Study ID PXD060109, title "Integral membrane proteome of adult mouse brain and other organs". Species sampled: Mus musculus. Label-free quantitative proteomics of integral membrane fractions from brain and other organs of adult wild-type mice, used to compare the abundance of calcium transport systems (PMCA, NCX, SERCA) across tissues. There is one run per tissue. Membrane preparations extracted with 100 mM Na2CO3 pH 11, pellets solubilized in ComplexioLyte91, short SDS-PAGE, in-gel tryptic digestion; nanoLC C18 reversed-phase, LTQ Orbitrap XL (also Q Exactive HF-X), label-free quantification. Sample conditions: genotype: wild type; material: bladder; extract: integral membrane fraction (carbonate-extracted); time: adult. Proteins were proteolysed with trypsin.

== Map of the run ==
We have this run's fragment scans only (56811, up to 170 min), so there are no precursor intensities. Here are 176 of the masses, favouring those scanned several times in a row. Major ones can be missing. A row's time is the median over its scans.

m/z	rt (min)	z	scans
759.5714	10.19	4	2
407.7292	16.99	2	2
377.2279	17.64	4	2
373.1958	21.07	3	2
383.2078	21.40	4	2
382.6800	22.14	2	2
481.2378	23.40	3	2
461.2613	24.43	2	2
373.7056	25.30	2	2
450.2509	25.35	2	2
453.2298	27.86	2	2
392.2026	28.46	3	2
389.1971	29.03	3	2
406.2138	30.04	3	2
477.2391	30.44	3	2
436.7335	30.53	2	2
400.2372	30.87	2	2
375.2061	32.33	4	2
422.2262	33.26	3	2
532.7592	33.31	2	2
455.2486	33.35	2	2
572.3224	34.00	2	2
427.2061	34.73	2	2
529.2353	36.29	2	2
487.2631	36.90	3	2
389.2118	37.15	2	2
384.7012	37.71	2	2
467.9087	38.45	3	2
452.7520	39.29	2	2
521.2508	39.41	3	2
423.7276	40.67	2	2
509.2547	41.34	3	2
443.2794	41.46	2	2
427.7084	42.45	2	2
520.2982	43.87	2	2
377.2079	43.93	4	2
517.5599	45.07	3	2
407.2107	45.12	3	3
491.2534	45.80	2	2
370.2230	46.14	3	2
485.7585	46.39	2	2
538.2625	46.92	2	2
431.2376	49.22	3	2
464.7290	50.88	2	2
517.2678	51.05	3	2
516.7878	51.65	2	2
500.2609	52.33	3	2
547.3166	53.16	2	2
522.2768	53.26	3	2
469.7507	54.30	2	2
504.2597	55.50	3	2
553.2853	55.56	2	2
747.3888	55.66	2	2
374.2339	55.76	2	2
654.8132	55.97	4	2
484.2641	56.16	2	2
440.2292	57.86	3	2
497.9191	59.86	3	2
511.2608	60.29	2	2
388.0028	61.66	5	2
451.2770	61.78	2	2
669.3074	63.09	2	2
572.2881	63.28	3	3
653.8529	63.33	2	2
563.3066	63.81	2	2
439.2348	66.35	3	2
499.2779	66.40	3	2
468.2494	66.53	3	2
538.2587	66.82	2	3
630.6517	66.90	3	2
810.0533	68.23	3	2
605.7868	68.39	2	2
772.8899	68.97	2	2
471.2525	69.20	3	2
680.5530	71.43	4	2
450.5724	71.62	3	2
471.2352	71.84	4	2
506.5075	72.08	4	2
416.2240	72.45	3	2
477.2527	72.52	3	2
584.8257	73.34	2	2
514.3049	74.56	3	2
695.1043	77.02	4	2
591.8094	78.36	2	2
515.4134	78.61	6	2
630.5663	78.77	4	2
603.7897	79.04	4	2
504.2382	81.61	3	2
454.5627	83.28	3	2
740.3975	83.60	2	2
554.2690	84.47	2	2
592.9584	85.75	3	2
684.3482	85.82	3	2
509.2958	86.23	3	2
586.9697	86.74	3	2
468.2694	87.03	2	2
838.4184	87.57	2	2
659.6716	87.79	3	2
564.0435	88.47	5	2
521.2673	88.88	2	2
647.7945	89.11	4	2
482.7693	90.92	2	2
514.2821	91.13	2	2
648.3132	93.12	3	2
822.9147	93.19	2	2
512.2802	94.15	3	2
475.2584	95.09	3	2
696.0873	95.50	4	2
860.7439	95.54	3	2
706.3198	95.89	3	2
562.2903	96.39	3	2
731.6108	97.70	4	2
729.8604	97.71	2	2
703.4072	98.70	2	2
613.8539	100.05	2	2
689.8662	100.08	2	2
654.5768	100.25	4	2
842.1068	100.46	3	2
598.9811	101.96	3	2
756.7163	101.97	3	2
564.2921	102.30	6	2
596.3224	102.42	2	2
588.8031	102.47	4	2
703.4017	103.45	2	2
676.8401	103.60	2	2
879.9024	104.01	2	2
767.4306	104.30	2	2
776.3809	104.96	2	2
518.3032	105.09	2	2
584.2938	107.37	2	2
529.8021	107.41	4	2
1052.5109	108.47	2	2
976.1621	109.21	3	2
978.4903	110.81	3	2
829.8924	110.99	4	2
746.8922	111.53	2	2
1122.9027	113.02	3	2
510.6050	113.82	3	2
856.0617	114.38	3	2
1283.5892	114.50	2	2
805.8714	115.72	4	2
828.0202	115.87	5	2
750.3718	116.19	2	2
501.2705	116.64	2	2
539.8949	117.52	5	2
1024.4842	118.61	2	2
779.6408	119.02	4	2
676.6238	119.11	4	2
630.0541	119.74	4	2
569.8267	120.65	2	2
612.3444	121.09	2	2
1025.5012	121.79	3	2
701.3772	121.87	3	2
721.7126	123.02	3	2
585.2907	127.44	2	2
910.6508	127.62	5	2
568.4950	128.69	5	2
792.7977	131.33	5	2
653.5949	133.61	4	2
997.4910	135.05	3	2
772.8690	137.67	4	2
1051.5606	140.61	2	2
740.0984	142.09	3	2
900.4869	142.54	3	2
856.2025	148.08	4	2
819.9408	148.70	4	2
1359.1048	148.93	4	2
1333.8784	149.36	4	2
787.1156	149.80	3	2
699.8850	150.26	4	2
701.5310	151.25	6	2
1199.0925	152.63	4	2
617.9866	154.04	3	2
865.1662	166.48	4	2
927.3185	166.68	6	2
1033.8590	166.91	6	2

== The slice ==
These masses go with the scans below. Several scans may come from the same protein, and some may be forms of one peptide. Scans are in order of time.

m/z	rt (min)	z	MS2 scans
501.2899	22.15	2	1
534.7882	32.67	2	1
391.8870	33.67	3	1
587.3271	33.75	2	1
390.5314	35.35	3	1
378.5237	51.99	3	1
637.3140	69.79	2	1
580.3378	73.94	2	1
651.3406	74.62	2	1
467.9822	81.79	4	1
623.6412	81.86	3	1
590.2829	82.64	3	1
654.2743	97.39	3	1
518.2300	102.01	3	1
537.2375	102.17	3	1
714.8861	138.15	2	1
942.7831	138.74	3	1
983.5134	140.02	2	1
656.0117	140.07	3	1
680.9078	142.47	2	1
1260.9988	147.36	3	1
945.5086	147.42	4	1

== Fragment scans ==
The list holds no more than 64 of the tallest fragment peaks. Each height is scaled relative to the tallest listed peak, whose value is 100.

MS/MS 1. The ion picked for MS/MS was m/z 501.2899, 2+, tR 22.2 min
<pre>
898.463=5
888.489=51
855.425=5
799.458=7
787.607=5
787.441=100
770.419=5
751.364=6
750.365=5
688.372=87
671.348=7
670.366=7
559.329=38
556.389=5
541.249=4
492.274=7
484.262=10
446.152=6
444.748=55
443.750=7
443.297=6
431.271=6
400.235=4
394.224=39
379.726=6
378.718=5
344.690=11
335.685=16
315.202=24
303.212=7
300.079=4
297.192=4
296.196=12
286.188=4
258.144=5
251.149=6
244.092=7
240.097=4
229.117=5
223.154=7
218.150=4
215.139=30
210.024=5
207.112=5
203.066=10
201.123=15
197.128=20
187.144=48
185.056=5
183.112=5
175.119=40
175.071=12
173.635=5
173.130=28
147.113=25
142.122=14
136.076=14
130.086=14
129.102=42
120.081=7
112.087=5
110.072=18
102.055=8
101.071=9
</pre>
Identified fragments:
| m/z | ion |
|---|---|
| 175.119 | y1 +R |
| 303.212 | y2 +K |
| 431.271 | y3 +Q |
| 559.329 | y4 +Q |
| 688.372 | y5 +E |
| 344.690 | y5(2+) |
| 787.441 | y6 +V |
| 394.224 | y6(2+) |
| 888.489 | y7 +T |
| 444.748 | y7(2+) |
| 215.139 | b2 +IT |
| 286.188 | y2-17 |
| 670.366 | y5-18 |
| 671.348 | y5-17 |
| 335.685 | y5-18(2+) |
| 770.419 | y6-17 |
| 197.128 | b2-18 |
| 296.196 | b3-18 |
| 187.144 | a2 |
| 173.130 | TV-28 internal |
| 183.112 | TV-18 internal |
| 201.123 | TV internal |
| 229.117 | VE internal |
| 101.071 | imm Q |
| 102.055 | imm E |
| 112.087 | imm R-17 |
Sequences that fit: {"ITVEQQKR": "high, 99%"}
From: Ras-related protein Rab-8A (Rab8a, P55258)

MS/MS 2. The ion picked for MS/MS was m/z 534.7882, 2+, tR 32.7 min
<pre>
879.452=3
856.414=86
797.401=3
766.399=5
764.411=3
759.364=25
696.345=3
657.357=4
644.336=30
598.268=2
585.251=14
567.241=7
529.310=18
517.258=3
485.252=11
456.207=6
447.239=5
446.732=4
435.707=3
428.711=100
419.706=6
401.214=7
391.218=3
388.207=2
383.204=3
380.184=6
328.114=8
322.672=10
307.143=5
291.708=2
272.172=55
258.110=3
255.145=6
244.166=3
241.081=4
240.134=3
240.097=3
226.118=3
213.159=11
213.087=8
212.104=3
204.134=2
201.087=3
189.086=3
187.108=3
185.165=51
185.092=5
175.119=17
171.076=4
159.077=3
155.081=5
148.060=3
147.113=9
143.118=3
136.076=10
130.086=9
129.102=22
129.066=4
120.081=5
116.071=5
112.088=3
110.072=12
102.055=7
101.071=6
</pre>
Identified fragments:
| m/z | ion |
|---|---|
| 175.119 | y1 +R |
| 272.172 | y2 +P |
| 401.214 | y3 +E |
| 529.310 | y4 +K |
| 644.336 | y5 +D |
| 322.672 | y5(2+) |
| 759.364 | y6 +D |
| 380.184 | y6(2+) |
| 856.414 | y7 +P |
| 428.711 | y7(2+) |
| 485.252 | y8(2+) +L |
| 213.159 | b2 +VL |
| 797.401 | b7 |
| 255.145 | y2-17 |
| 383.204 | y3-18 |
| 419.706 | y7-18(2+) |
| 185.165 | a2 |
| 185.092 | PD-28 internal |
| 213.087 | PD internal |
| 328.114 | PDD internal |
| 456.207 | PDDK internal |
| 585.251 | PDDKE internal |
| 102.055 | imm E |
| 112.088 | imm R-17 |
Sequences that fit: {"VLPDDKEPR": "high, 99%"}
From: Cyp4f15 protein (Cyp4f15, Q8VCA4)

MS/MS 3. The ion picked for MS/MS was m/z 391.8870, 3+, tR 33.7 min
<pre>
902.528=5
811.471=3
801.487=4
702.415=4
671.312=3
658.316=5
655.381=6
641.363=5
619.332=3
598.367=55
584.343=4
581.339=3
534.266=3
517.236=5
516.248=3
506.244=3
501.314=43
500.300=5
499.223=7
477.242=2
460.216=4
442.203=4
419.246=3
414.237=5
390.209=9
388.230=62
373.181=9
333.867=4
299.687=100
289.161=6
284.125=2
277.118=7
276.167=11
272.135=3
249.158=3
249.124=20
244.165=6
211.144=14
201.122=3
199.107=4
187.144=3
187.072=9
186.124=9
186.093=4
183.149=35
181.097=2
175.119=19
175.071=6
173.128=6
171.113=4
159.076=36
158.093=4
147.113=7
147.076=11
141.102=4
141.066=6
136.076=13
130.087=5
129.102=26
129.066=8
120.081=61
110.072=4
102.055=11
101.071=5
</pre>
Identified fragments:
| m/z | ion |
|---|---|
| 147.113 | y1 +K |
| 702.415 | y6 |
| 801.487 | y7 +V |
| 902.528 | y8 +T |
| 500.300 | y9(2+) +P |
| 333.867 | y9(3+) |
| 175.071 | b2 +SS |
| 129.102 | y1-18 |
| 130.087 | y1-17 |
| 147.076 | a2 |
| 101.071 | imm Q |
Sequences that fit: {"SSPTVDKAQLK": "fairly high, 90%"}
From: Chloride channel CLIC-like protein 1 (Clcc1, Q99LI2)

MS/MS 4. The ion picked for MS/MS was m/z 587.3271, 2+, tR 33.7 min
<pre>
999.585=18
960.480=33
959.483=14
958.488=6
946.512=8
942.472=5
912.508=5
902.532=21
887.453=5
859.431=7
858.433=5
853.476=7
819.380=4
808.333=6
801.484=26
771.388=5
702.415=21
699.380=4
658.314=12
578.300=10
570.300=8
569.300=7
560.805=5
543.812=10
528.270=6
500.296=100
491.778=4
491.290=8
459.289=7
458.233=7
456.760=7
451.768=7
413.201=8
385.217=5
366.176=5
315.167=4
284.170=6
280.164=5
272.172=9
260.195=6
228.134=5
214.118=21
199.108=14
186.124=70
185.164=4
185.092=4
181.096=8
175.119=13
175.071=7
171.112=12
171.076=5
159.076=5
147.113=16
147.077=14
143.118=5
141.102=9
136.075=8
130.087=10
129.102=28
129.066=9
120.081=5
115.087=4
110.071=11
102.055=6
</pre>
Same neutral mass as scan 3, in a different charge state and at about the same time. Shared peaks include scan 3's b2, y1, y6, y7, y8 and y9(2+).
Identified fragments:
| m/z | ion |
|---|---|
| 147.113 | y1 +K |
| 260.195 | y2 +L |
| 459.289 | y4 +AQ |
| 702.415 | y6 +DK |
| 801.484 | y7 +V |
| 902.532 | y8 +T |
| 451.768 | y8(2+) |
| 999.585 | y9 +P |
| 500.296 | y9(2+) |
| 543.812 | y10(2+) +S |
| 175.071 | b2 +SS |
| 129.102 | y1-18 |
| 130.087 | y1-17 |
| 491.290 | y9-18(2+) |
| 491.778 | y9-17(2+) |
| 147.077 | a2 |
| 315.167 | DKA internal |
| 413.201 | PTVD internal |
Sequences that fit: {"SSPTVDKAQLK": "high, 99%"}
From: Chloride channel CLIC-like protein 1 (Clcc1, Q99LI2)

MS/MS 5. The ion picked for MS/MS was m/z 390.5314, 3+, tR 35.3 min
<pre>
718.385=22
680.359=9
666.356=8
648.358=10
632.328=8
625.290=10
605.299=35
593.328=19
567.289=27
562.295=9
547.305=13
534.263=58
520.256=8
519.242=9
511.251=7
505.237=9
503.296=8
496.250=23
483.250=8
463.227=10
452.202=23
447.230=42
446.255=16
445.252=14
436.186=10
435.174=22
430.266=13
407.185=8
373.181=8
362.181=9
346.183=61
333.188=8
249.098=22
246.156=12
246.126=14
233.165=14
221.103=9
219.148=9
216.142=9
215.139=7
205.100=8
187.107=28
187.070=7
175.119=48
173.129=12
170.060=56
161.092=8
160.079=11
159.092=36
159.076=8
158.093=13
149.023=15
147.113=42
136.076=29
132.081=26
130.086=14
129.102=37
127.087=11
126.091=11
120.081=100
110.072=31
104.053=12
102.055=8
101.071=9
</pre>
Identified fragments:
| m/z | ion |
|---|---|
| 175.119 | y1 +R |
| 246.156 | y2 +A |
| 333.188 | y3 +S |
| 447.230 | y5 +GG |
| 534.263 | y6 +S |
| 605.299 | y7 +A |
| 718.385 | y8 +L |
| 452.202 | b3 +WQH |
| 362.181 | b6(2+) +LAS |
| 158.093 | y1-17 |
| 373.181 | y4-17 |
| 483.250 | y10-18(2+) |
| 435.174 | b3-17 |
| 101.071 | imm Q |
| 110.072 | imm H |
| 159.092 | imm W |
Sequences that fit: {"WQHLASGGSAR": "high, 99%"}
From: Cyp4f15 protein (Cyp4f15, Q8VCA4)

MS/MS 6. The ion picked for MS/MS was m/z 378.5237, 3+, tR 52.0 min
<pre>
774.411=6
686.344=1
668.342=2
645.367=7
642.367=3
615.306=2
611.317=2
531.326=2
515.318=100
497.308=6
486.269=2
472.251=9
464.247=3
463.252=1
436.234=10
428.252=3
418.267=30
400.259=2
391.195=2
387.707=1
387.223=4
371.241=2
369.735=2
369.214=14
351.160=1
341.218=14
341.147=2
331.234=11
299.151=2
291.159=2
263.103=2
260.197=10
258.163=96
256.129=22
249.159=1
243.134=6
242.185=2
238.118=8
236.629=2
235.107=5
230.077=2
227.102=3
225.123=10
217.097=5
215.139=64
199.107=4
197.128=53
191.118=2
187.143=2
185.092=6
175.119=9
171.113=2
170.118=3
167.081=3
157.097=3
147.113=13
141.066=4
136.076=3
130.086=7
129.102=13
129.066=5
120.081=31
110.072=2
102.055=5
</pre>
Identified fragments:
| m/z | ion |
|---|---|
| 175.119 | y1 +R |
| 531.326 | y4 +IKD |
| 645.367 | y5 +N |
| 774.411 | y6 +E |
| 387.707 | y6(2+) |
| 436.234 | y7(2+) +P |
| 291.159 | y7(3+) |
| 263.103 | b2 +FD |
| 235.107 | a2 |
| 102.055 | imm E |
| 120.081 | imm F |
Sequences that fit: {"FDPENIKDR": "fairly high, 90%"}
From: Cyp4f15 protein (Cyp4f15, Q8VCA4)

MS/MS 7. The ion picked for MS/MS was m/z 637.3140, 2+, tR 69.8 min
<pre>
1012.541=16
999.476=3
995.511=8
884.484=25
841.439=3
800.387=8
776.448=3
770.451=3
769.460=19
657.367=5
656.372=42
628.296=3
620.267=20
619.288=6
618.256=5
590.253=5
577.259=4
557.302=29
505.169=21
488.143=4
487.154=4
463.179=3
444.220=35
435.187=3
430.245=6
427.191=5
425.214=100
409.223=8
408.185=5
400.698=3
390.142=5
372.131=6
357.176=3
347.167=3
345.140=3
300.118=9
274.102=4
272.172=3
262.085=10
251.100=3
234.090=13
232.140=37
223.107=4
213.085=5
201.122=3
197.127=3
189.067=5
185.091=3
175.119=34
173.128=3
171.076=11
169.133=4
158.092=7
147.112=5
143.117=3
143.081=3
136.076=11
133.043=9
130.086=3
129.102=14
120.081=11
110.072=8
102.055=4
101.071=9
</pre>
Identified fragments:
| m/z | ion |
|---|---|
| 175.119 | y1 +R |
| 232.140 | y2 +G |
| 347.167 | y3 +D |
| 444.220 | y4 +P |
| 557.302 | y5 +L |
| 656.372 | y6 +V |
| 769.460 | y7 +I |
| 884.484 | y8 +D |
| 1012.541 | y9 +Q |
| 262.085 | b2 +C(+57.02)T |
| 390.142 | b3 +Q |
| 505.169 | b4 +D |
| 618.256 | b5 +I |
| 158.092 | y1-17 |
| 427.191 | y4-17 |
| 995.511 | y9-17 |
| 372.131 | b3-18 |
| 488.143 | b4-17 |
| 133.043 | a1 |
| 234.090 | a2 |
| 185.091 | PD-28 internal |
| 213.085 | PD internal |
| 345.140 | TQD internal |
| 357.176 | QDI internal |
| 101.071 | imm Q |
Sequences that fit: {"C(+57.02)TQDIVLPDGR": "high, 99%"}
From: Cyp4f15 protein (Cyp4f15, Q8VCA4)

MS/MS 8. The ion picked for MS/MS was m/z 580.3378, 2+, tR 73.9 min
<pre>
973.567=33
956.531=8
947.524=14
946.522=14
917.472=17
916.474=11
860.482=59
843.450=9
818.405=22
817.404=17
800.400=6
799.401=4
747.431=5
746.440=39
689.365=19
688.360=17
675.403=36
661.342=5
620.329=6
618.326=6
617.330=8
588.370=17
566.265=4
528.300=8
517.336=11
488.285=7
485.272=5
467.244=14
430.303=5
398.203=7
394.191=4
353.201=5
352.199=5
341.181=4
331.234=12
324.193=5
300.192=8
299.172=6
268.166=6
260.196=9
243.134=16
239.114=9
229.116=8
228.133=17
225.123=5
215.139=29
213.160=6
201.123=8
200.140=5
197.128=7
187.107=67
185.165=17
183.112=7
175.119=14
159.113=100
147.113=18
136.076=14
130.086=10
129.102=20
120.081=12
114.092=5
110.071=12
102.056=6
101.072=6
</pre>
Identified fragments:
| m/z | ion |
|---|---|
| 147.113 | y1 +K |
| 260.196 | y2 +L |
| 331.234 | y3 +A |
| 430.303 | y4 +V |
| 517.336 | y5 +S |
| 588.370 | y6 +A |
| 675.403 | y7 +S |
| 746.440 | y8 +A |
| 860.482 | y9 +N |
| 973.567 | y10 +L |
| 187.107 | b2 +SV |
| 300.192 | b3 +L |
| 485.272 | b5 +NA |
| 129.102 | y1-18 |
| 130.086 | y1-17 |
| 843.450 | y9-17 |
| 956.531 | y10-17 |
| 159.113 | a2 |
| 185.165 | VL-28 internal |
| 200.140 | LN-28 internal |
| 213.160 | VL internal |
| 228.133 | LN internal |
| 299.172 | LNA internal |
Sequences that fit: {"SVLNASASVALK": "high, 99%"}
From: Cyp4f15 protein (Cyp4f15, Q8VCA4)

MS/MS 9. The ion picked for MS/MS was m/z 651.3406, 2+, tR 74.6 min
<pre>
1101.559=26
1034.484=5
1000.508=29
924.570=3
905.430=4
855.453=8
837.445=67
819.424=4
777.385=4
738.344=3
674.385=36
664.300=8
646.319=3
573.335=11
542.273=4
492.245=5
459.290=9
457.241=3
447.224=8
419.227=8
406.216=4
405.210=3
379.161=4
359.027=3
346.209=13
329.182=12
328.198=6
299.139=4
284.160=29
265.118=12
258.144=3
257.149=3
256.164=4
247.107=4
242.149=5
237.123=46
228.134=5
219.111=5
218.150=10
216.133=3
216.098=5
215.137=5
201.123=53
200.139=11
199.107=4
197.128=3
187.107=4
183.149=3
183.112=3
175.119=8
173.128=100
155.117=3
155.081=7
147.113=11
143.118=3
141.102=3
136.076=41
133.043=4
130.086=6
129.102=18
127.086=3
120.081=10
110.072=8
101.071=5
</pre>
Identified fragments:
| m/z | ion |
|---|---|
| 147.113 | y1 +K |
| 218.150 | y2 +A |
| 346.209 | y3 +Q |
| 459.290 | y4 +L |
| 573.335 | y5 +N |
| 674.385 | y6 +T |
| 837.445 | y7 +Y |
| 419.227 | y7(2+) |
| 1000.508 | y8 +Y |
| 1101.559 | y9 +T |
| 201.123 | b2 +SL |
| 129.102 | y1-18 |
| 130.086 | y1-17 |
| 200.139 | y2-18 |
| 328.198 | y3-18 |
| 329.182 | y3-17 |
| 492.245 | y8-17(2+) |
| 542.273 | y9-18(2+) |
| 183.112 | b2-18 |
| 284.160 | b3-18 |
| 447.224 | b4-18 |
| 173.128 | a2 |
| 197.128 | LT-18 internal |
| 215.137 | LT internal |
| 216.098 | TN internal |
| 228.134 | NL internal |
| 237.123 | TY-28 internal |
| 242.149 | LQ internal |
| 247.107 | TY-18 internal |
| 265.118 | TY internal |
| 379.161 | YTN internal |
| 457.241 | TNLQ internal |
| 101.071 | imm Q |
| 136.076 | imm Y |
Sequences that fit: {"SLTYYTNLQAK": "high, 99%"}
From: Mechanosensitive cation channel TMEM63A (Tmem63a, Q91YT8)

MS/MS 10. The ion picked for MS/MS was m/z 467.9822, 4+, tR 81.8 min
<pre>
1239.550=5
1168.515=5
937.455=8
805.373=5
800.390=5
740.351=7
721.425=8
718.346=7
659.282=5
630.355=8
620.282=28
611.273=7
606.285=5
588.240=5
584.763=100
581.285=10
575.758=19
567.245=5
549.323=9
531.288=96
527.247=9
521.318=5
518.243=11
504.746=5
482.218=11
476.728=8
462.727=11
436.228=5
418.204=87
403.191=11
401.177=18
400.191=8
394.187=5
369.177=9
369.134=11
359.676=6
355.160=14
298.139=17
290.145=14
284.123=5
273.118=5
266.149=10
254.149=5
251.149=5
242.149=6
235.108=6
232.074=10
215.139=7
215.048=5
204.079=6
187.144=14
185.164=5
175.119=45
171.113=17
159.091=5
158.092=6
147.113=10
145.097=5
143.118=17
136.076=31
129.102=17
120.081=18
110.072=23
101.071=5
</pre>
Identified fragments:
| m/z | ion |
|---|---|
| 175.119 | y1 +R |
| 290.145 | y2 +D |
| 418.204 | y3 +Q |
| 531.288 | y4 +I |
| 266.149 | y4(2+) |
| 630.355 | y5 +V |
| 232.074 | b2 +AC(+57.02) |
| 369.134 | b3 +H |
| 482.218 | b4 +L |
| 581.285 | b5 +V |
| 718.346 | b6 +H |
| 359.676 | b6(2+) |
| 805.373 | b7 +S |
| 403.191 | b7(2+) |
| 476.728 | b8(2+) +F |
| 527.247 | b9(2+) +T |
| 1168.515 | b10 +D |
| 584.763 | b10(2+) |
| 1239.550 | b11 +A |
| 620.282 | b11(2+) |
| 158.092 | y1-17 |
| 273.118 | y2-17 |
| 400.191 | y3-18 |
| 401.177 | y3-17 |
| 394.187 | b7-18(2+) |
| 518.243 | b9-18(2+) |
| 575.758 | b10-18(2+) |
| 611.273 | b11-18(2+) |
| 204.079 | a2 |
| 143.118 | AV-28 internal |
| 171.113 | AV internal |
| 235.108 | SF internal |
| 242.149 | IQ internal |
| 251.149 | HL internal |
| 101.071 | imm Q |
| 110.072 | imm H |
| 120.081 | imm F |
Sequences that fit: {"AC(+57.02)HLVHSFTDAVIQDR": "high, 99%"}
From: Cyp4f15 protein (Cyp4f15, Q8VCA4)

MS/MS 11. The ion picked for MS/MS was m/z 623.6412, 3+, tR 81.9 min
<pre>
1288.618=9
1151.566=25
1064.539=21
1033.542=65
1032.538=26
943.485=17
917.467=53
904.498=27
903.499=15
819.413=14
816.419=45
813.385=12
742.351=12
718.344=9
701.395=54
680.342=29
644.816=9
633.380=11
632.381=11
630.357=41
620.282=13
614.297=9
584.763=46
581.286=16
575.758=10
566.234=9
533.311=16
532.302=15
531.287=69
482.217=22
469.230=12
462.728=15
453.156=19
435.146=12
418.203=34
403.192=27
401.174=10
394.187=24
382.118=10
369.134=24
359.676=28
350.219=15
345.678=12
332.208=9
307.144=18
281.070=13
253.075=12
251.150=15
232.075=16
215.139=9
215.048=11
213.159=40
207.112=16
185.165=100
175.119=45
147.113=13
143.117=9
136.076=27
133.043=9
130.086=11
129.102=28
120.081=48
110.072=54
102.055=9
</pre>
Same neutral mass as scan 10, in a different charge state and at about the same time. Recurring here: that scan's b6(2+), b7(2+), b10(2+), b11(2+), y1, y3, y4 and y5.
Identified fragments:
| m/z | ion |
|---|---|
| 175.119 | y1 +R |
| 418.203 | y3 +QD |
| 531.287 | y4 +I |
| 630.357 | y5 +V |
| 701.395 | y6 +A |
| 816.419 | y7 +D |
| 917.467 | y8 +T |
| 1064.539 | y9 +F |
| 1151.566 | y10 +S |
| 1288.618 | y11 +H |
| 644.816 | y11(2+) |
| 232.075 | b2 +AC(+57.02) |
| 369.134 | b3 +H |
| 482.217 | b4 +L |
| 581.286 | b5 +V |
| 718.344 | b6 +H |
| 359.676 | b6(2+) |
| 403.192 | b7(2+) +S |
| 584.763 | b10(2+) +FTD |
| 620.282 | b11(2+) +A |
| 401.174 | y3-17 |
| 394.187 | b7-18(2+) |
| 575.758 | b10-18(2+) |
| 185.165 | LV-28 internal |
| 213.159 | LV internal |
| 251.150 | HL internal |
| 350.219 | HLV internal |
| 110.072 | imm H |
| 120.081 | imm F |
| 133.043 | imm C(cam) |
Sequences that fit: {"AC(+57.02)HLVHSFTDAVIQDR": "high, 99%"}
From: Cyp4f15 protein (Cyp4f15, Q8VCA4)

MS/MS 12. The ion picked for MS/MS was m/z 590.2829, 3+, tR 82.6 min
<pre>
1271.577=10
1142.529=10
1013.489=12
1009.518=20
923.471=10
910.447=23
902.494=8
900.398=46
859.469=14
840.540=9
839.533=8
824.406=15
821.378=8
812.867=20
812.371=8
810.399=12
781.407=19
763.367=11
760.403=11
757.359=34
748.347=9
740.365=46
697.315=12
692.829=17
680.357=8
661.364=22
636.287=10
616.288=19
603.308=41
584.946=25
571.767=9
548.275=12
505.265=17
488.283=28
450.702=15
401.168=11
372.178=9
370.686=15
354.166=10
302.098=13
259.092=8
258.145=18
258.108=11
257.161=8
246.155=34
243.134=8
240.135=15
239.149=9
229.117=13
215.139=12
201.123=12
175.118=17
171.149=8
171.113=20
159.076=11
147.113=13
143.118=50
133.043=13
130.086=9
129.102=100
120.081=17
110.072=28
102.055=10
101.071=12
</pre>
Identified fragments: no ion series assigned
Sequences that fit: unassigned

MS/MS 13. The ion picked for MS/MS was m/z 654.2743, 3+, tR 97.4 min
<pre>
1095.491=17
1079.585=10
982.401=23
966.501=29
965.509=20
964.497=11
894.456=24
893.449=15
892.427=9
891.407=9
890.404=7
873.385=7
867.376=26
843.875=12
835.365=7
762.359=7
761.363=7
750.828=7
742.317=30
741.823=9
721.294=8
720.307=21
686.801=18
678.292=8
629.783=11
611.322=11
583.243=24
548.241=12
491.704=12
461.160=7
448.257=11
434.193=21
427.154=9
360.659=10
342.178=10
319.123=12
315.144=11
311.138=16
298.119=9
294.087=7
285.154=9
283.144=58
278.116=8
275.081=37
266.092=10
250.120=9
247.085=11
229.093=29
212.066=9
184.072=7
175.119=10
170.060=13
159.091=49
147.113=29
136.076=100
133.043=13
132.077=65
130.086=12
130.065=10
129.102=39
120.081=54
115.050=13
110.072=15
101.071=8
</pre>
Identified fragments:
| m/z | ion |
|---|---|
| 147.113 | y1 +K |
| 427.154 | y3 +C(+47.98)E |
| 583.243 | y4 +R |
| 720.307 | y5 +H |
| 360.659 | y5(2+) |
| 867.376 | y6 +F |
| 434.193 | y6(2+) |
| 982.401 | y7 +D |
| 491.704 | y7(2+) |
| 1095.491 | y8 +L |
| 548.241 | y8(2+) |
| 629.783 | y9(2+) +Y |
| 686.801 | y10(2+) +N |
| 750.828 | y11(2+) +Q |
| 843.875 | y12(2+) +W |
| 275.081 | b2 +NC(+57.02) |
| 461.160 | b3 +W |
| 129.102 | y1-18 |
| 130.086 | y1-17 |
| 678.292 | y10-17(2+) |
| 741.823 | y11-18(2+) |
| 742.317 | y11-17(2+) |
| 835.365 | y12-17(2+) |
| 247.085 | a2 |
| 250.120 | NY-28 internal |
| 278.116 | NY internal |
| 315.144 | WQ internal |
| 101.071 | imm Q |
| 110.072 | imm H |
| 120.081 | imm F |
| 133.043 | imm C(cam) |
| 136.076 | imm Y |
| 159.091 | imm W |
Sequences that fit: {"NC(+57.02)WQNYLDFHRC(+47.98)EK": "fairly high, 85%"}
From: Cytochrome c oxidase subunit 6B1 (Cox6b1, P56391)

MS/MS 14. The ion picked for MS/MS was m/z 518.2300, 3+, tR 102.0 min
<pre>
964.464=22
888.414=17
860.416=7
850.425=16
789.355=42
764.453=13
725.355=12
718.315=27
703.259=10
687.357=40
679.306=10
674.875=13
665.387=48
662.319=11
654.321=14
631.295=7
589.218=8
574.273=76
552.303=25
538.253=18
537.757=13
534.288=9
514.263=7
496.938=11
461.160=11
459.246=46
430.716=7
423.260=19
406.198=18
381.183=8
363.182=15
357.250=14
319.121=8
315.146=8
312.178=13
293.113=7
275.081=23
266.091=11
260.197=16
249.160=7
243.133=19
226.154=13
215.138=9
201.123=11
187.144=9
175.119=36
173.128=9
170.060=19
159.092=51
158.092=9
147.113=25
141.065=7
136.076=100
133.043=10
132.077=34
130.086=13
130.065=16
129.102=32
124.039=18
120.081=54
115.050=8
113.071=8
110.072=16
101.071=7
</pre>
Compared with scan 13, this peptide measures about 408.13 Da lighter. The peaks in common include that scan's b2 and b3. Moved by the same mass: scan 13's y5 to 312.178 (y2 here), y6 to 459.246 (y3 here), y7 to 574.273 (y4 here), y8 to 687.357 (y5 here).
Identified fragments:
| m/z | ion |
|---|---|
| 175.119 | y1 +R |
| 312.178 | y2 +H |
| 459.246 | y3 +F |
| 574.273 | y4 +D |
| 687.357 | y5 +L |
| 850.425 | y6 +Y |
| 964.464 | y7 +N |
| 275.081 | b2 +NC(+57.02) |
| 461.160 | b3 +W |
| 589.218 | b4 +Q |
| 703.259 | b5 +N |
| 158.092 | y1-17 |
| 537.757 | y8-18(2+) |
| 538.253 | y8-17(2+) |
| 631.295 | y9-17(2+) |
| 315.146 | WQ internal |
| 101.071 | imm Q |
| 110.072 | imm H |
| 120.081 | imm F |
| 133.043 | imm C(cam) |
| 136.076 | imm Y |
| 159.092 | imm W |
Sequences that fit: {"NC(+57.02)WQNYLDFHR": "high, 99%"}
From: Cytochrome c oxidase subunit 6B1 (Cox6b1, P56391)
Probable co-eluting peptide: GM(+15.99)LREDAVLEYLK, charge 3, m/z 518.27; its peaks: y1 147.113, y2 260.197, y3 423.260, y4 552.303, y5 665.387, b6 718.315, y6 764.453, b7 789.355

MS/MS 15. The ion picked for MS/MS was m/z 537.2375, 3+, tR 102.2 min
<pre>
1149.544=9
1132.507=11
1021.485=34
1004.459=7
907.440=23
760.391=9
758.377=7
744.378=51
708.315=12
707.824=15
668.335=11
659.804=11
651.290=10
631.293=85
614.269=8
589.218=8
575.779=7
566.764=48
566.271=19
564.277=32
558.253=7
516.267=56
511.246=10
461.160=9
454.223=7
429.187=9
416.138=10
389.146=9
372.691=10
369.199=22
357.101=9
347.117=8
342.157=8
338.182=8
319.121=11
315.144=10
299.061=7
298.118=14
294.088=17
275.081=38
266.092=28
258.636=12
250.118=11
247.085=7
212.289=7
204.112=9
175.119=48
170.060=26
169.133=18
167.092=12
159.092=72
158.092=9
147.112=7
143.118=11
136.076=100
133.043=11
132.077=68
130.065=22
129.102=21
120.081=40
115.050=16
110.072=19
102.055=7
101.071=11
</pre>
Against scan 14, the neutral mass is about 57.02 Da heavier. The peaks in common include that scan's b2, b3, b4 and y1. Shifted by that mass: scan 14's y2 to 369.199, y3 to 516.267, y4 to 631.293, y5 to 744.378, y6 to 907.440.
Identified fragments:
| m/z | ion |
|---|---|
| 175.119 | y1 +R |
| 369.199 | y2 +H(+57.02) |
| 516.267 | y3 +F |
| 258.636 | y3(2+) |
| 631.293 | y4 +D |
| 744.378 | y5 +L |
| 372.691 | y5(2+) |
| 907.440 | y6 +Y |
| 454.223 | y6(2+) |
| 1021.485 | y7 +N |
| 511.246 | y7(2+) |
| 1149.544 | y8 +Q |
| 275.081 | b2 +NC(+57.02) |
| 461.160 | b3 +W |
| 589.218 | b4 +Q |
| 158.092 | y1-17 |
| 614.269 | y4-17 |
| 1004.459 | y7-17 |
| 1132.507 | y8-17 |
| 566.271 | y8-18(2+) |
| 566.764 | y8-17(2+) |
| 659.804 | y9-17(2+) |
| 247.085 | a2 |
| 315.144 | WQ internal |
| 319.121 | C(+57.02)W-28 internal |
| 342.157 | FH(+57.02) internal |
| 347.117 | C(+57.02)W internal |
| 429.187 | WQN internal |
| 101.071 | imm Q |
| 110.072 | imm H |
| 120.081 | imm F |
| 133.043 | imm C(cam) |
| 136.076 | imm Y |
| 159.092 | imm W |
Sequences that fit: {"NC(+57.02)WQNYLDFH(+57.02)R": "fairly high, 90%"}
From: Cytochrome c oxidase subunit 6B1 (Cox6b1, P56391)

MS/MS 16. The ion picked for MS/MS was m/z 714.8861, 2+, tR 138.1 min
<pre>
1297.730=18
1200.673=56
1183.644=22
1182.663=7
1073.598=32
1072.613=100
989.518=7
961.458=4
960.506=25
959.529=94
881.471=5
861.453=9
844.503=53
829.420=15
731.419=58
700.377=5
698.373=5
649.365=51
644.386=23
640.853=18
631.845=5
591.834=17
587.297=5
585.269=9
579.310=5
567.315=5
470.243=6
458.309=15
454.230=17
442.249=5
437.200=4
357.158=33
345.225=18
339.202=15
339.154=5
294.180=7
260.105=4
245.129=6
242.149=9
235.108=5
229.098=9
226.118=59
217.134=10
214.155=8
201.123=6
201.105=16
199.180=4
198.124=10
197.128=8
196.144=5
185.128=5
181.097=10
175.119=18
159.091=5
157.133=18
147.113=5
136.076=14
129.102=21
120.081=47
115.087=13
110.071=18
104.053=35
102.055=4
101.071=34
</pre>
Identified fragments:
| m/z | ion |
|---|---|
| 175.119 | y1 +R |
| 345.225 | y3 +GL |
| 458.309 | y4 +L |
| 644.386 | y5 +W |
| 731.419 | y6 +S |
| 844.503 | y7 +L |
| 959.529 | y8 +D |
| 1072.613 | y9 +L |
| 1200.673 | y10 +Q |
| 1297.730 | y11 +P |
| 649.365 | y11(2+) |
| 229.098 | b2 +MP |
| 357.158 | b3 +Q |
| 470.243 | b4 +L |
| 585.269 | b5 +D |
| 1182.663 | y10-18 |
| 1183.644 | y10-17 |
| 591.834 | y10-18(2+) |
| 640.853 | y11-17(2+) |
| 201.105 | a2 |
| 442.249 | a4 |
| 198.124 | PQ-28 internal |
| 201.123 | LS internal |
| 214.155 | QL-28 internal |
| 226.118 | PQ internal |
| 242.149 | QL internal |
| 339.202 | PQL internal |
| 454.230 | PQLD internal |
| 567.315 | PQLDL internal |
| 101.071 | imm Q |
| 104.053 | imm M |
| 159.091 | imm W |
Sequences that fit: {"MPQLDLSWLGLR": "high, 99%"}
From: Cyp4f15 protein (Cyp4f15, Q8VCA4)

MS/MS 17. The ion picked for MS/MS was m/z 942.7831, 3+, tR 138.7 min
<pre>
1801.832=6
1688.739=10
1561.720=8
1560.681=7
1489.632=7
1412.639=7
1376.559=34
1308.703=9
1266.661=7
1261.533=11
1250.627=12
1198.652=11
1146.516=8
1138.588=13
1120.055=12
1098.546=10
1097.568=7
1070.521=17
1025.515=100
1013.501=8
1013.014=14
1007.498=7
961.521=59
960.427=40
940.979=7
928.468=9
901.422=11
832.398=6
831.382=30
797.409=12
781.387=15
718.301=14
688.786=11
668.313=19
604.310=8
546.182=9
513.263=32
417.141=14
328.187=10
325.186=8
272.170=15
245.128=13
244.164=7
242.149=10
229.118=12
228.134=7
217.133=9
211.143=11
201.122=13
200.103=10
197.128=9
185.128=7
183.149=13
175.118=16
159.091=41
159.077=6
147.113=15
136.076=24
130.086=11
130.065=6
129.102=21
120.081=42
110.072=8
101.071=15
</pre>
Identified fragments:
| m/z | ion |
|---|---|
| 147.113 | y1 +K |
| 668.313 | y5 |
| 781.387 | y6 +L |
| 928.468 | y7 +F |
| 1025.515 | y8 +P |
| 513.263 | y8(2+) |
| 1138.588 | y9 +L |
| 1266.661 | y10 +Q |
| 718.301 | b6 |
| 831.382 | b7 +I |
| 960.427 | b8 +E |
| 1146.516 | b9 +W |
| 1261.533 | b10 +D |
| 1376.559 | b11 +D |
| 688.786 | b11(2+) |
| 1489.632 | b12 +L |
| 1560.681 | b13 +A |
| 1688.739 | b14 +Q |
| 1801.832 | b15 +L |
| 901.422 | b15(2+) |
| 129.102 | y1-18 |
| 130.086 | y1-17 |
| 604.310 | y5-64 |
| 961.521 | y8-64 |
| 1007.498 | y8-18 |
| 832.398 | y14-17(2+) |
| 183.149 | LP-28 internal |
| 185.128 | LA internal |
| 200.103 | AQ internal |
| 201.122 | DL-28 internal |
| 211.143 | LP internal |
| 217.133 | PF-28 internal |
| 229.118 | DL internal |
| 242.149 | QL internal |
| 245.128 | PF internal |
| 417.141 | WDD internal |
| 546.182 | EWDD internal |
| 101.071 | imm Q |
| 120.081 | imm F |
| 159.091 | imm W |
Sequences that fit: {"DRESTEIEWDDLAQLPFLTM(+15.99)C(+57.02)IK": "high, 99%"}
From: Cyp4f15 protein (Cyp4f15, Q8VCA4)

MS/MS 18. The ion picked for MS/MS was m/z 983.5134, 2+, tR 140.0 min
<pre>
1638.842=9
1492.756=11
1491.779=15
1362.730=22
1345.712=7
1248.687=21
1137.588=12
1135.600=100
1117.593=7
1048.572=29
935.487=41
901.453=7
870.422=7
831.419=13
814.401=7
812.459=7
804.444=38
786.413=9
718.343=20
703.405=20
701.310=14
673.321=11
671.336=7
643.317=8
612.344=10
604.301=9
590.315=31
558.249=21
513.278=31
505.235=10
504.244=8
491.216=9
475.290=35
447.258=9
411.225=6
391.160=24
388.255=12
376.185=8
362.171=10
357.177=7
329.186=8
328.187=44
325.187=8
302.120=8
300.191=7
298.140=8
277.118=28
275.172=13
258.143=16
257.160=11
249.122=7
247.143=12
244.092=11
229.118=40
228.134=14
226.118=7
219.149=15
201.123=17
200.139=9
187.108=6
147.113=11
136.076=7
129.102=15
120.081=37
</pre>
Identified fragments:
| m/z | ion |
|---|---|
| 147.113 | y1 +K |
| 275.172 | y2 +Q |
| 388.255 | y3 +L |
| 475.290 | y4 +S |
| 590.315 | y5 +D |
| 703.405 | y6 +L |
| 804.444 | y7 +T |
| 935.487 | y8 +M |
| 1048.572 | y9 +L |
| 1135.600 | y10 +S |
| 1248.687 | y11 +I |
| 1362.730 | y12 +N |
| 1491.779 | y13 +E |
| 1638.842 | y14 +F |
| 229.118 | b2 +LD |
| 328.187 | b3 +V |
| 604.301 | b5 +FE |
| 718.343 | b6 +N |
| 831.419 | b7 +I |
| 129.102 | y1-18 |
| 257.160 | y2-18 |
| 258.143 | y2-17 |
| 1117.593 | y10-18 |
| 1345.712 | y12-17 |
| 701.310 | b6-17 |
| 814.401 | b7-17 |
| 201.123 | a2 |
| 300.191 | a3 |
| 200.139 | NI-28 internal |
| 219.149 | VF-28 internal |
| 228.134 | NI internal |
| 244.092 | EN internal |
| 247.143 | VF internal |
| 249.122 | FE-28 internal |
| 277.118 | FE internal |
| 357.177 | ENI internal |
| 362.171 | DVF internal |
| 376.185 | VFE internal |
| 391.160 | FEN internal |
| 491.216 | DVFE internal |
| 504.244 | FENI internal |
| 120.081 | imm F |
Sequences that fit: {"LDVFENISLMTLDSLQK": "high, 99%"}
From: Cyp4f15 protein (Cyp4f15, Q8VCA4)

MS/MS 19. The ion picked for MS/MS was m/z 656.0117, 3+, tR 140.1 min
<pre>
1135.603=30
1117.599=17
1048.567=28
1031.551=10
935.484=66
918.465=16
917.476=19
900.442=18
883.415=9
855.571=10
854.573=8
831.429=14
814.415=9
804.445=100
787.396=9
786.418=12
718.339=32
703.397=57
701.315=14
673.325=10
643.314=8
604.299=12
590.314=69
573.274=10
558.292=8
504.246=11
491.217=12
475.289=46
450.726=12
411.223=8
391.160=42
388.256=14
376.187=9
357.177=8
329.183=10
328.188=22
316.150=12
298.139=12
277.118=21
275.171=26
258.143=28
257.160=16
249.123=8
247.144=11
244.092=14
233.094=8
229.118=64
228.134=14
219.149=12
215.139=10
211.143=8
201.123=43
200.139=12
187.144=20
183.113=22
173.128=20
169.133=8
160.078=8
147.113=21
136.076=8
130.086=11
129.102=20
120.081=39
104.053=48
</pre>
The same neutral mass as scan 18, at another charge and at about the same time. Shared peaks include that scan's y3, y4, y5, y6, y7, y8, y9 and y10.
Identified fragments:
| m/z | ion |
|---|---|
| 147.113 | y1 +K |
| 275.171 | y2 +Q |
| 388.256 | y3 +L |
| 475.289 | y4 +S |
| 590.314 | y5 +D |
| 703.397 | y6 +L |
| 804.445 | y7 +T |
| 935.484 | y8 +M |
| 1048.567 | y9 +L |
| 1135.603 | y10 +S |
| 229.118 | b2 +LD |
| 328.188 | b3 +V |
| 604.299 | b5 +FE |
| 718.339 | b6 +N |
| 831.429 | b7 +I |
| 918.465 | b8 +S |
| 1031.551 | b9 +L |
| 129.102 | y1-18 |
| 130.086 | y1-17 |
| 257.160 | y2-18 |
| 258.143 | y2-17 |
| 917.476 | y8-18 |
| 1117.599 | y10-18 |
| 701.315 | b6-17 |
| 900.442 | b8-18 |
| 201.123 | a2 |
| 187.144 | TL-28 internal |
| 200.139 | NI-28 internal |
| 215.139 | TL internal |
| 219.149 | VF-28 internal |
| 228.134 | NI internal |
| 233.094 | MT internal |
| 244.092 | EN internal |
| 247.144 | VF internal |
| 249.123 | FE-28 internal |
| 277.118 | FE internal |
| 298.139 | LDS-18 internal |
| 316.150 | LDS internal |
| 329.183 | SLQ internal |
| 357.177 | ENI internal |
| 376.187 | VFE internal |
| 391.160 | FEN internal |
| 491.217 | DVFE internal |
| 504.246 | FENI internal |
| 104.053 | imm M |
| 120.081 | imm F |
Sequences that fit: {"LDVFENISLMTLDSLQK": "high, 99%"}
From: Cyp4f15 protein (Cyp4f15, Q8VCA4)

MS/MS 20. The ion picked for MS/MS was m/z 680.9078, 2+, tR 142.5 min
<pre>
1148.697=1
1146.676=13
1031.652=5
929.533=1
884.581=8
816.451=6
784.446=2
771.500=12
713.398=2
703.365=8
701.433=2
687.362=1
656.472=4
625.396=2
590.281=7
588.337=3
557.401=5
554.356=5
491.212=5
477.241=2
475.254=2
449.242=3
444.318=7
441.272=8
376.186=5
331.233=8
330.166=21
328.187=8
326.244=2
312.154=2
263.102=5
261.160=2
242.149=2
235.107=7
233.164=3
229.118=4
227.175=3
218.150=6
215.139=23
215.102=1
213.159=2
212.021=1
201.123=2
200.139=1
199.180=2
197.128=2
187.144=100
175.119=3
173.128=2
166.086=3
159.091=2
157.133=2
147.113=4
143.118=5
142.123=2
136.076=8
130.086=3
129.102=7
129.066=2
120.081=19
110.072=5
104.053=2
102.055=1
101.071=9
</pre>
Identified fragments:
| m/z | ion |
|---|---|
| 147.113 | y1 +K |
| 218.150 | y2 +A |
| 331.233 | y3 +L |
| 444.318 | y4 +L |
| 557.401 | y5 +L |
| 656.472 | y6 +V |
| 771.500 | y7 +D |
| 884.581 | y8 +I |
| 1031.652 | y9 +F |
| 1146.676 | y10 +D |
| 215.139 | b2 +TL |
| 330.166 | b3 +D |
| 129.102 | y1-18 |
| 130.086 | y1-17 |
| 200.139 | y2-18 |
| 201.123 | y2-17 |
| 197.128 | b2-18 |
| 312.154 | b3-18 |
| 187.144 | a2 |
| 199.180 | LL-28 internal |
| 213.159 | VL internal |
| 215.102 | DV internal |
| 227.175 | LL internal |
| 229.118 | LD internal |
| 233.164 | FI-28 internal |
| 235.107 | DF-28 internal |
| 261.160 | FI internal |
| 263.102 | DF internal |
| 326.244 | VLL internal |
| 328.187 | IDV internal |
| 376.186 | LDF internal |
| 441.272 | IDVL internal |
| 475.254 | FIDV internal |
| 491.212 | DFID internal |
| 120.081 | imm F |
Sequences that fit: {"TLDFIDVLLLAK": "high, 99%"}
From: a variant or close relative of Cyp4f15 protein (Cyp4f15, Q8VCA4)

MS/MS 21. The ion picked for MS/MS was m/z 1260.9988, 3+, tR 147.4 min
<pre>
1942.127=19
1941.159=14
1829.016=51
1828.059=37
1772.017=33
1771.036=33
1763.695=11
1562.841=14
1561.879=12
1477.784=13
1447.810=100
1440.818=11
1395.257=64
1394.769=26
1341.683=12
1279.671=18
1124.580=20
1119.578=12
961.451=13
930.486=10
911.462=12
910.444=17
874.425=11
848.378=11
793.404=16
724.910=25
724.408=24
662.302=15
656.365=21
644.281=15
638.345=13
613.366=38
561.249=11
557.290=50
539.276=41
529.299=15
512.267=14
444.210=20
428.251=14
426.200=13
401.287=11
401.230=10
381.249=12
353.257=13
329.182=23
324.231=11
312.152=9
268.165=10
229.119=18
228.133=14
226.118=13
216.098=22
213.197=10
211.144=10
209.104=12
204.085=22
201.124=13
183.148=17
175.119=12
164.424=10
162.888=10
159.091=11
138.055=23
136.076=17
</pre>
Identified fragments:
| m/z | ion |
|---|---|
| 175.119 | y1 +R |
| 401.287 | y3 +II |
| 613.366 | y5 +PD |
| 910.444 | y7 +C(+57.02)H |
| 512.267 | y8(2+) +L |
| 1124.580 | y9 +T |
| 1447.810 | y12 +PII |
| 724.408 | y12(2+) |
| 1771.036 | y15 +PII |
| 1828.059 | y16 +G |
| 1941.159 | y17 +L |
| 1395.257 | y24(2+) |
| 1562.841 | y27(2+) +ATY |
| 229.119 | b2 +EV |
| 444.210 | b4 +TN |
| 557.290 | b5 +L |
| 656.365 | b6 +V |
| 312.152 | b3-18 |
| 426.200 | b4-18 |
| 539.276 | b5-18 |
| 638.345 | b6-18 |
| 201.124 | a2 |
| 529.299 | a5 |
| 183.148 | PI-28 internal |
| 211.144 | PI internal |
| 216.098 | TN internal |
| 228.133 | NL internal |
| 268.165 | LGP internal |
| 324.231 | PII internal |
| 329.182 | TNL internal |
| 381.249 | LGPI internal |
| 428.251 | VTNL internal |
| 136.076 | imm Y |
| 159.091 | imm W |
| 724.910 | y12(2+) 13C |
Sequences that fit: {"EVTNLVATYPQ(+0.98)GFMTWLGPIIPIITLC(+57.02)HPDIIR selected as M+1": "fairly high, 90%"}
From: Cyp4f15 protein (Cyp4f15, Q8VCA4)

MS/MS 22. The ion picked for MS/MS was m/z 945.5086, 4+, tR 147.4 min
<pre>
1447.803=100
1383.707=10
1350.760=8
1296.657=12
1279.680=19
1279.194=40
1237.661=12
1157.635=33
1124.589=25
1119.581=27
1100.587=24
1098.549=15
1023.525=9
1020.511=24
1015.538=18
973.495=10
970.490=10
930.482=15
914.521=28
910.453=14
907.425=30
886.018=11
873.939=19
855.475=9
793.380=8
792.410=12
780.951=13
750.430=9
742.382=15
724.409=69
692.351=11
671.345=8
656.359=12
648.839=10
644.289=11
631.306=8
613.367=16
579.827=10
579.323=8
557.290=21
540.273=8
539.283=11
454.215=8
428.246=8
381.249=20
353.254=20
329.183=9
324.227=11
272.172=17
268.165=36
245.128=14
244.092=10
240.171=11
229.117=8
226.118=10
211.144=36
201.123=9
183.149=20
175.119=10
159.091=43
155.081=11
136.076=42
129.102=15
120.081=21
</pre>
Identified fragments:
| m/z | ion |
|---|---|
| 175.119 | y1 +R |
| 613.367 | y5 |
| 750.430 | y6 +H |
| 910.453 | y7 +C(+57.02) |
| 1023.525 | y8 +L |
| 1124.589 | y9 +T |
| 1237.661 | y10 +I |
| 1350.760 | y11 +I |
| 1447.803 | y12 +P |
| 724.409 | y12(2+) |
| 780.951 | y13(2+) +I |
| 886.018 | y15(2+) +PI |
| 914.521 | y16(2+) +G |
| 229.117 | b2 +EV |
| 557.290 | b5 +TNL |
| 656.359 | b6 +V |
| 539.283 | b5-18 |
| 540.273 | b5-17 |
| 973.495 | b9-18 |
| 201.123 | a2 |
| 155.081 | GP internal |
| 183.149 | PI-28 internal |
| 211.144 | PI internal |
| 226.118 | PQ internal |
| 268.165 | LGP internal |
| 324.227 | PII internal |
| 329.183 | TNL internal |
| 381.249 | LGPI internal |
| 428.246 | VTNL internal |
| 120.081 | imm F |
| 136.076 | imm Y |
| 159.091 | imm W |
Sequences that fit: {"EVTNLVATYPQGFMTWLGPIIPIITLC(+57.02)HPDIIR": "fairly high, 90%"}
From: Cyp4f15 protein (Cyp4f15, Q8VCA4)

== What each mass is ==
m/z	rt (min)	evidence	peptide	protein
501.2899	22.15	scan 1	ITVEQQKR	Rab8a
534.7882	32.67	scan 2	VLPDDKEPR	Cyp4f15
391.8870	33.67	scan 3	SSPTVDKAQLK	Clcc1
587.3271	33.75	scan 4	SSPTVDKAQLK	Clcc1
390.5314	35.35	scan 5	WQHLASGGSAR	Cyp4f15
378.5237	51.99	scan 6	FDPENIKDR	Cyp4f15
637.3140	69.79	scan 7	C(+57.02)TQDIVLPDGR	Cyp4f15
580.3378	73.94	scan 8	SVLNASASVALK	Cyp4f15
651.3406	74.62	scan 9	SLTYYTNLQAK	Tmem63a
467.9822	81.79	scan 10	AC(+57.02)HLVHSFTDAVIQDR	Cyp4f15
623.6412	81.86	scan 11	AC(+57.02)HLVHSFTDAVIQDR	Cyp4f15
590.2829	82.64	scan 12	unlabelled	-
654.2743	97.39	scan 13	NC(+57.02)WQNYLDFHRC(+47.98)EK	Cox6b1
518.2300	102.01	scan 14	NC(+57.02)WQNYLDFHR	Cox6b1
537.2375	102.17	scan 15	NC(+57.02)WQNYLDFH(+57.02)R	Cox6b1
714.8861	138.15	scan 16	MPQLDLSWLGLR	Cyp4f15
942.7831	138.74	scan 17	DRESTEIEWDDLAQLPFLTM(+15.99)C(+57.02)IK	Cyp4f15
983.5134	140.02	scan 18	LDVFENISLMTLDSLQK	Cyp4f15
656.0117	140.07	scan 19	LDVFENISLMTLDSLQK	Cyp4f15
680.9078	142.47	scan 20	TLDFIDVLLLAK	a variant or close relative of Cyp4f15
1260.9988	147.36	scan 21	EVTNLVATYPQ(+0.98)GFMTWLGPIIPIITLC(+57.02)HPDIIR selected as M+1	Cyp4f15
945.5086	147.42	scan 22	EVTNLVATYPQGFMTWLGPIIPIITLC(+57.02)HPDIIR	Cyp4f15

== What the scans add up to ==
- Scans 2, 5, 6, 7, 8, 10, 11, 16, 17, 18, 19, 20, 21 and 22: 11 peptides of Cyp4f15 protein (Cyp4f15, Q8VCA4) or of its close relatives.
- Scans 13, 14 and 15: 2 peptides of Cytochrome c oxidase subunit 6B1 (Cox6b1, P56391). These scans cover residues 29-42 of its 86 residues.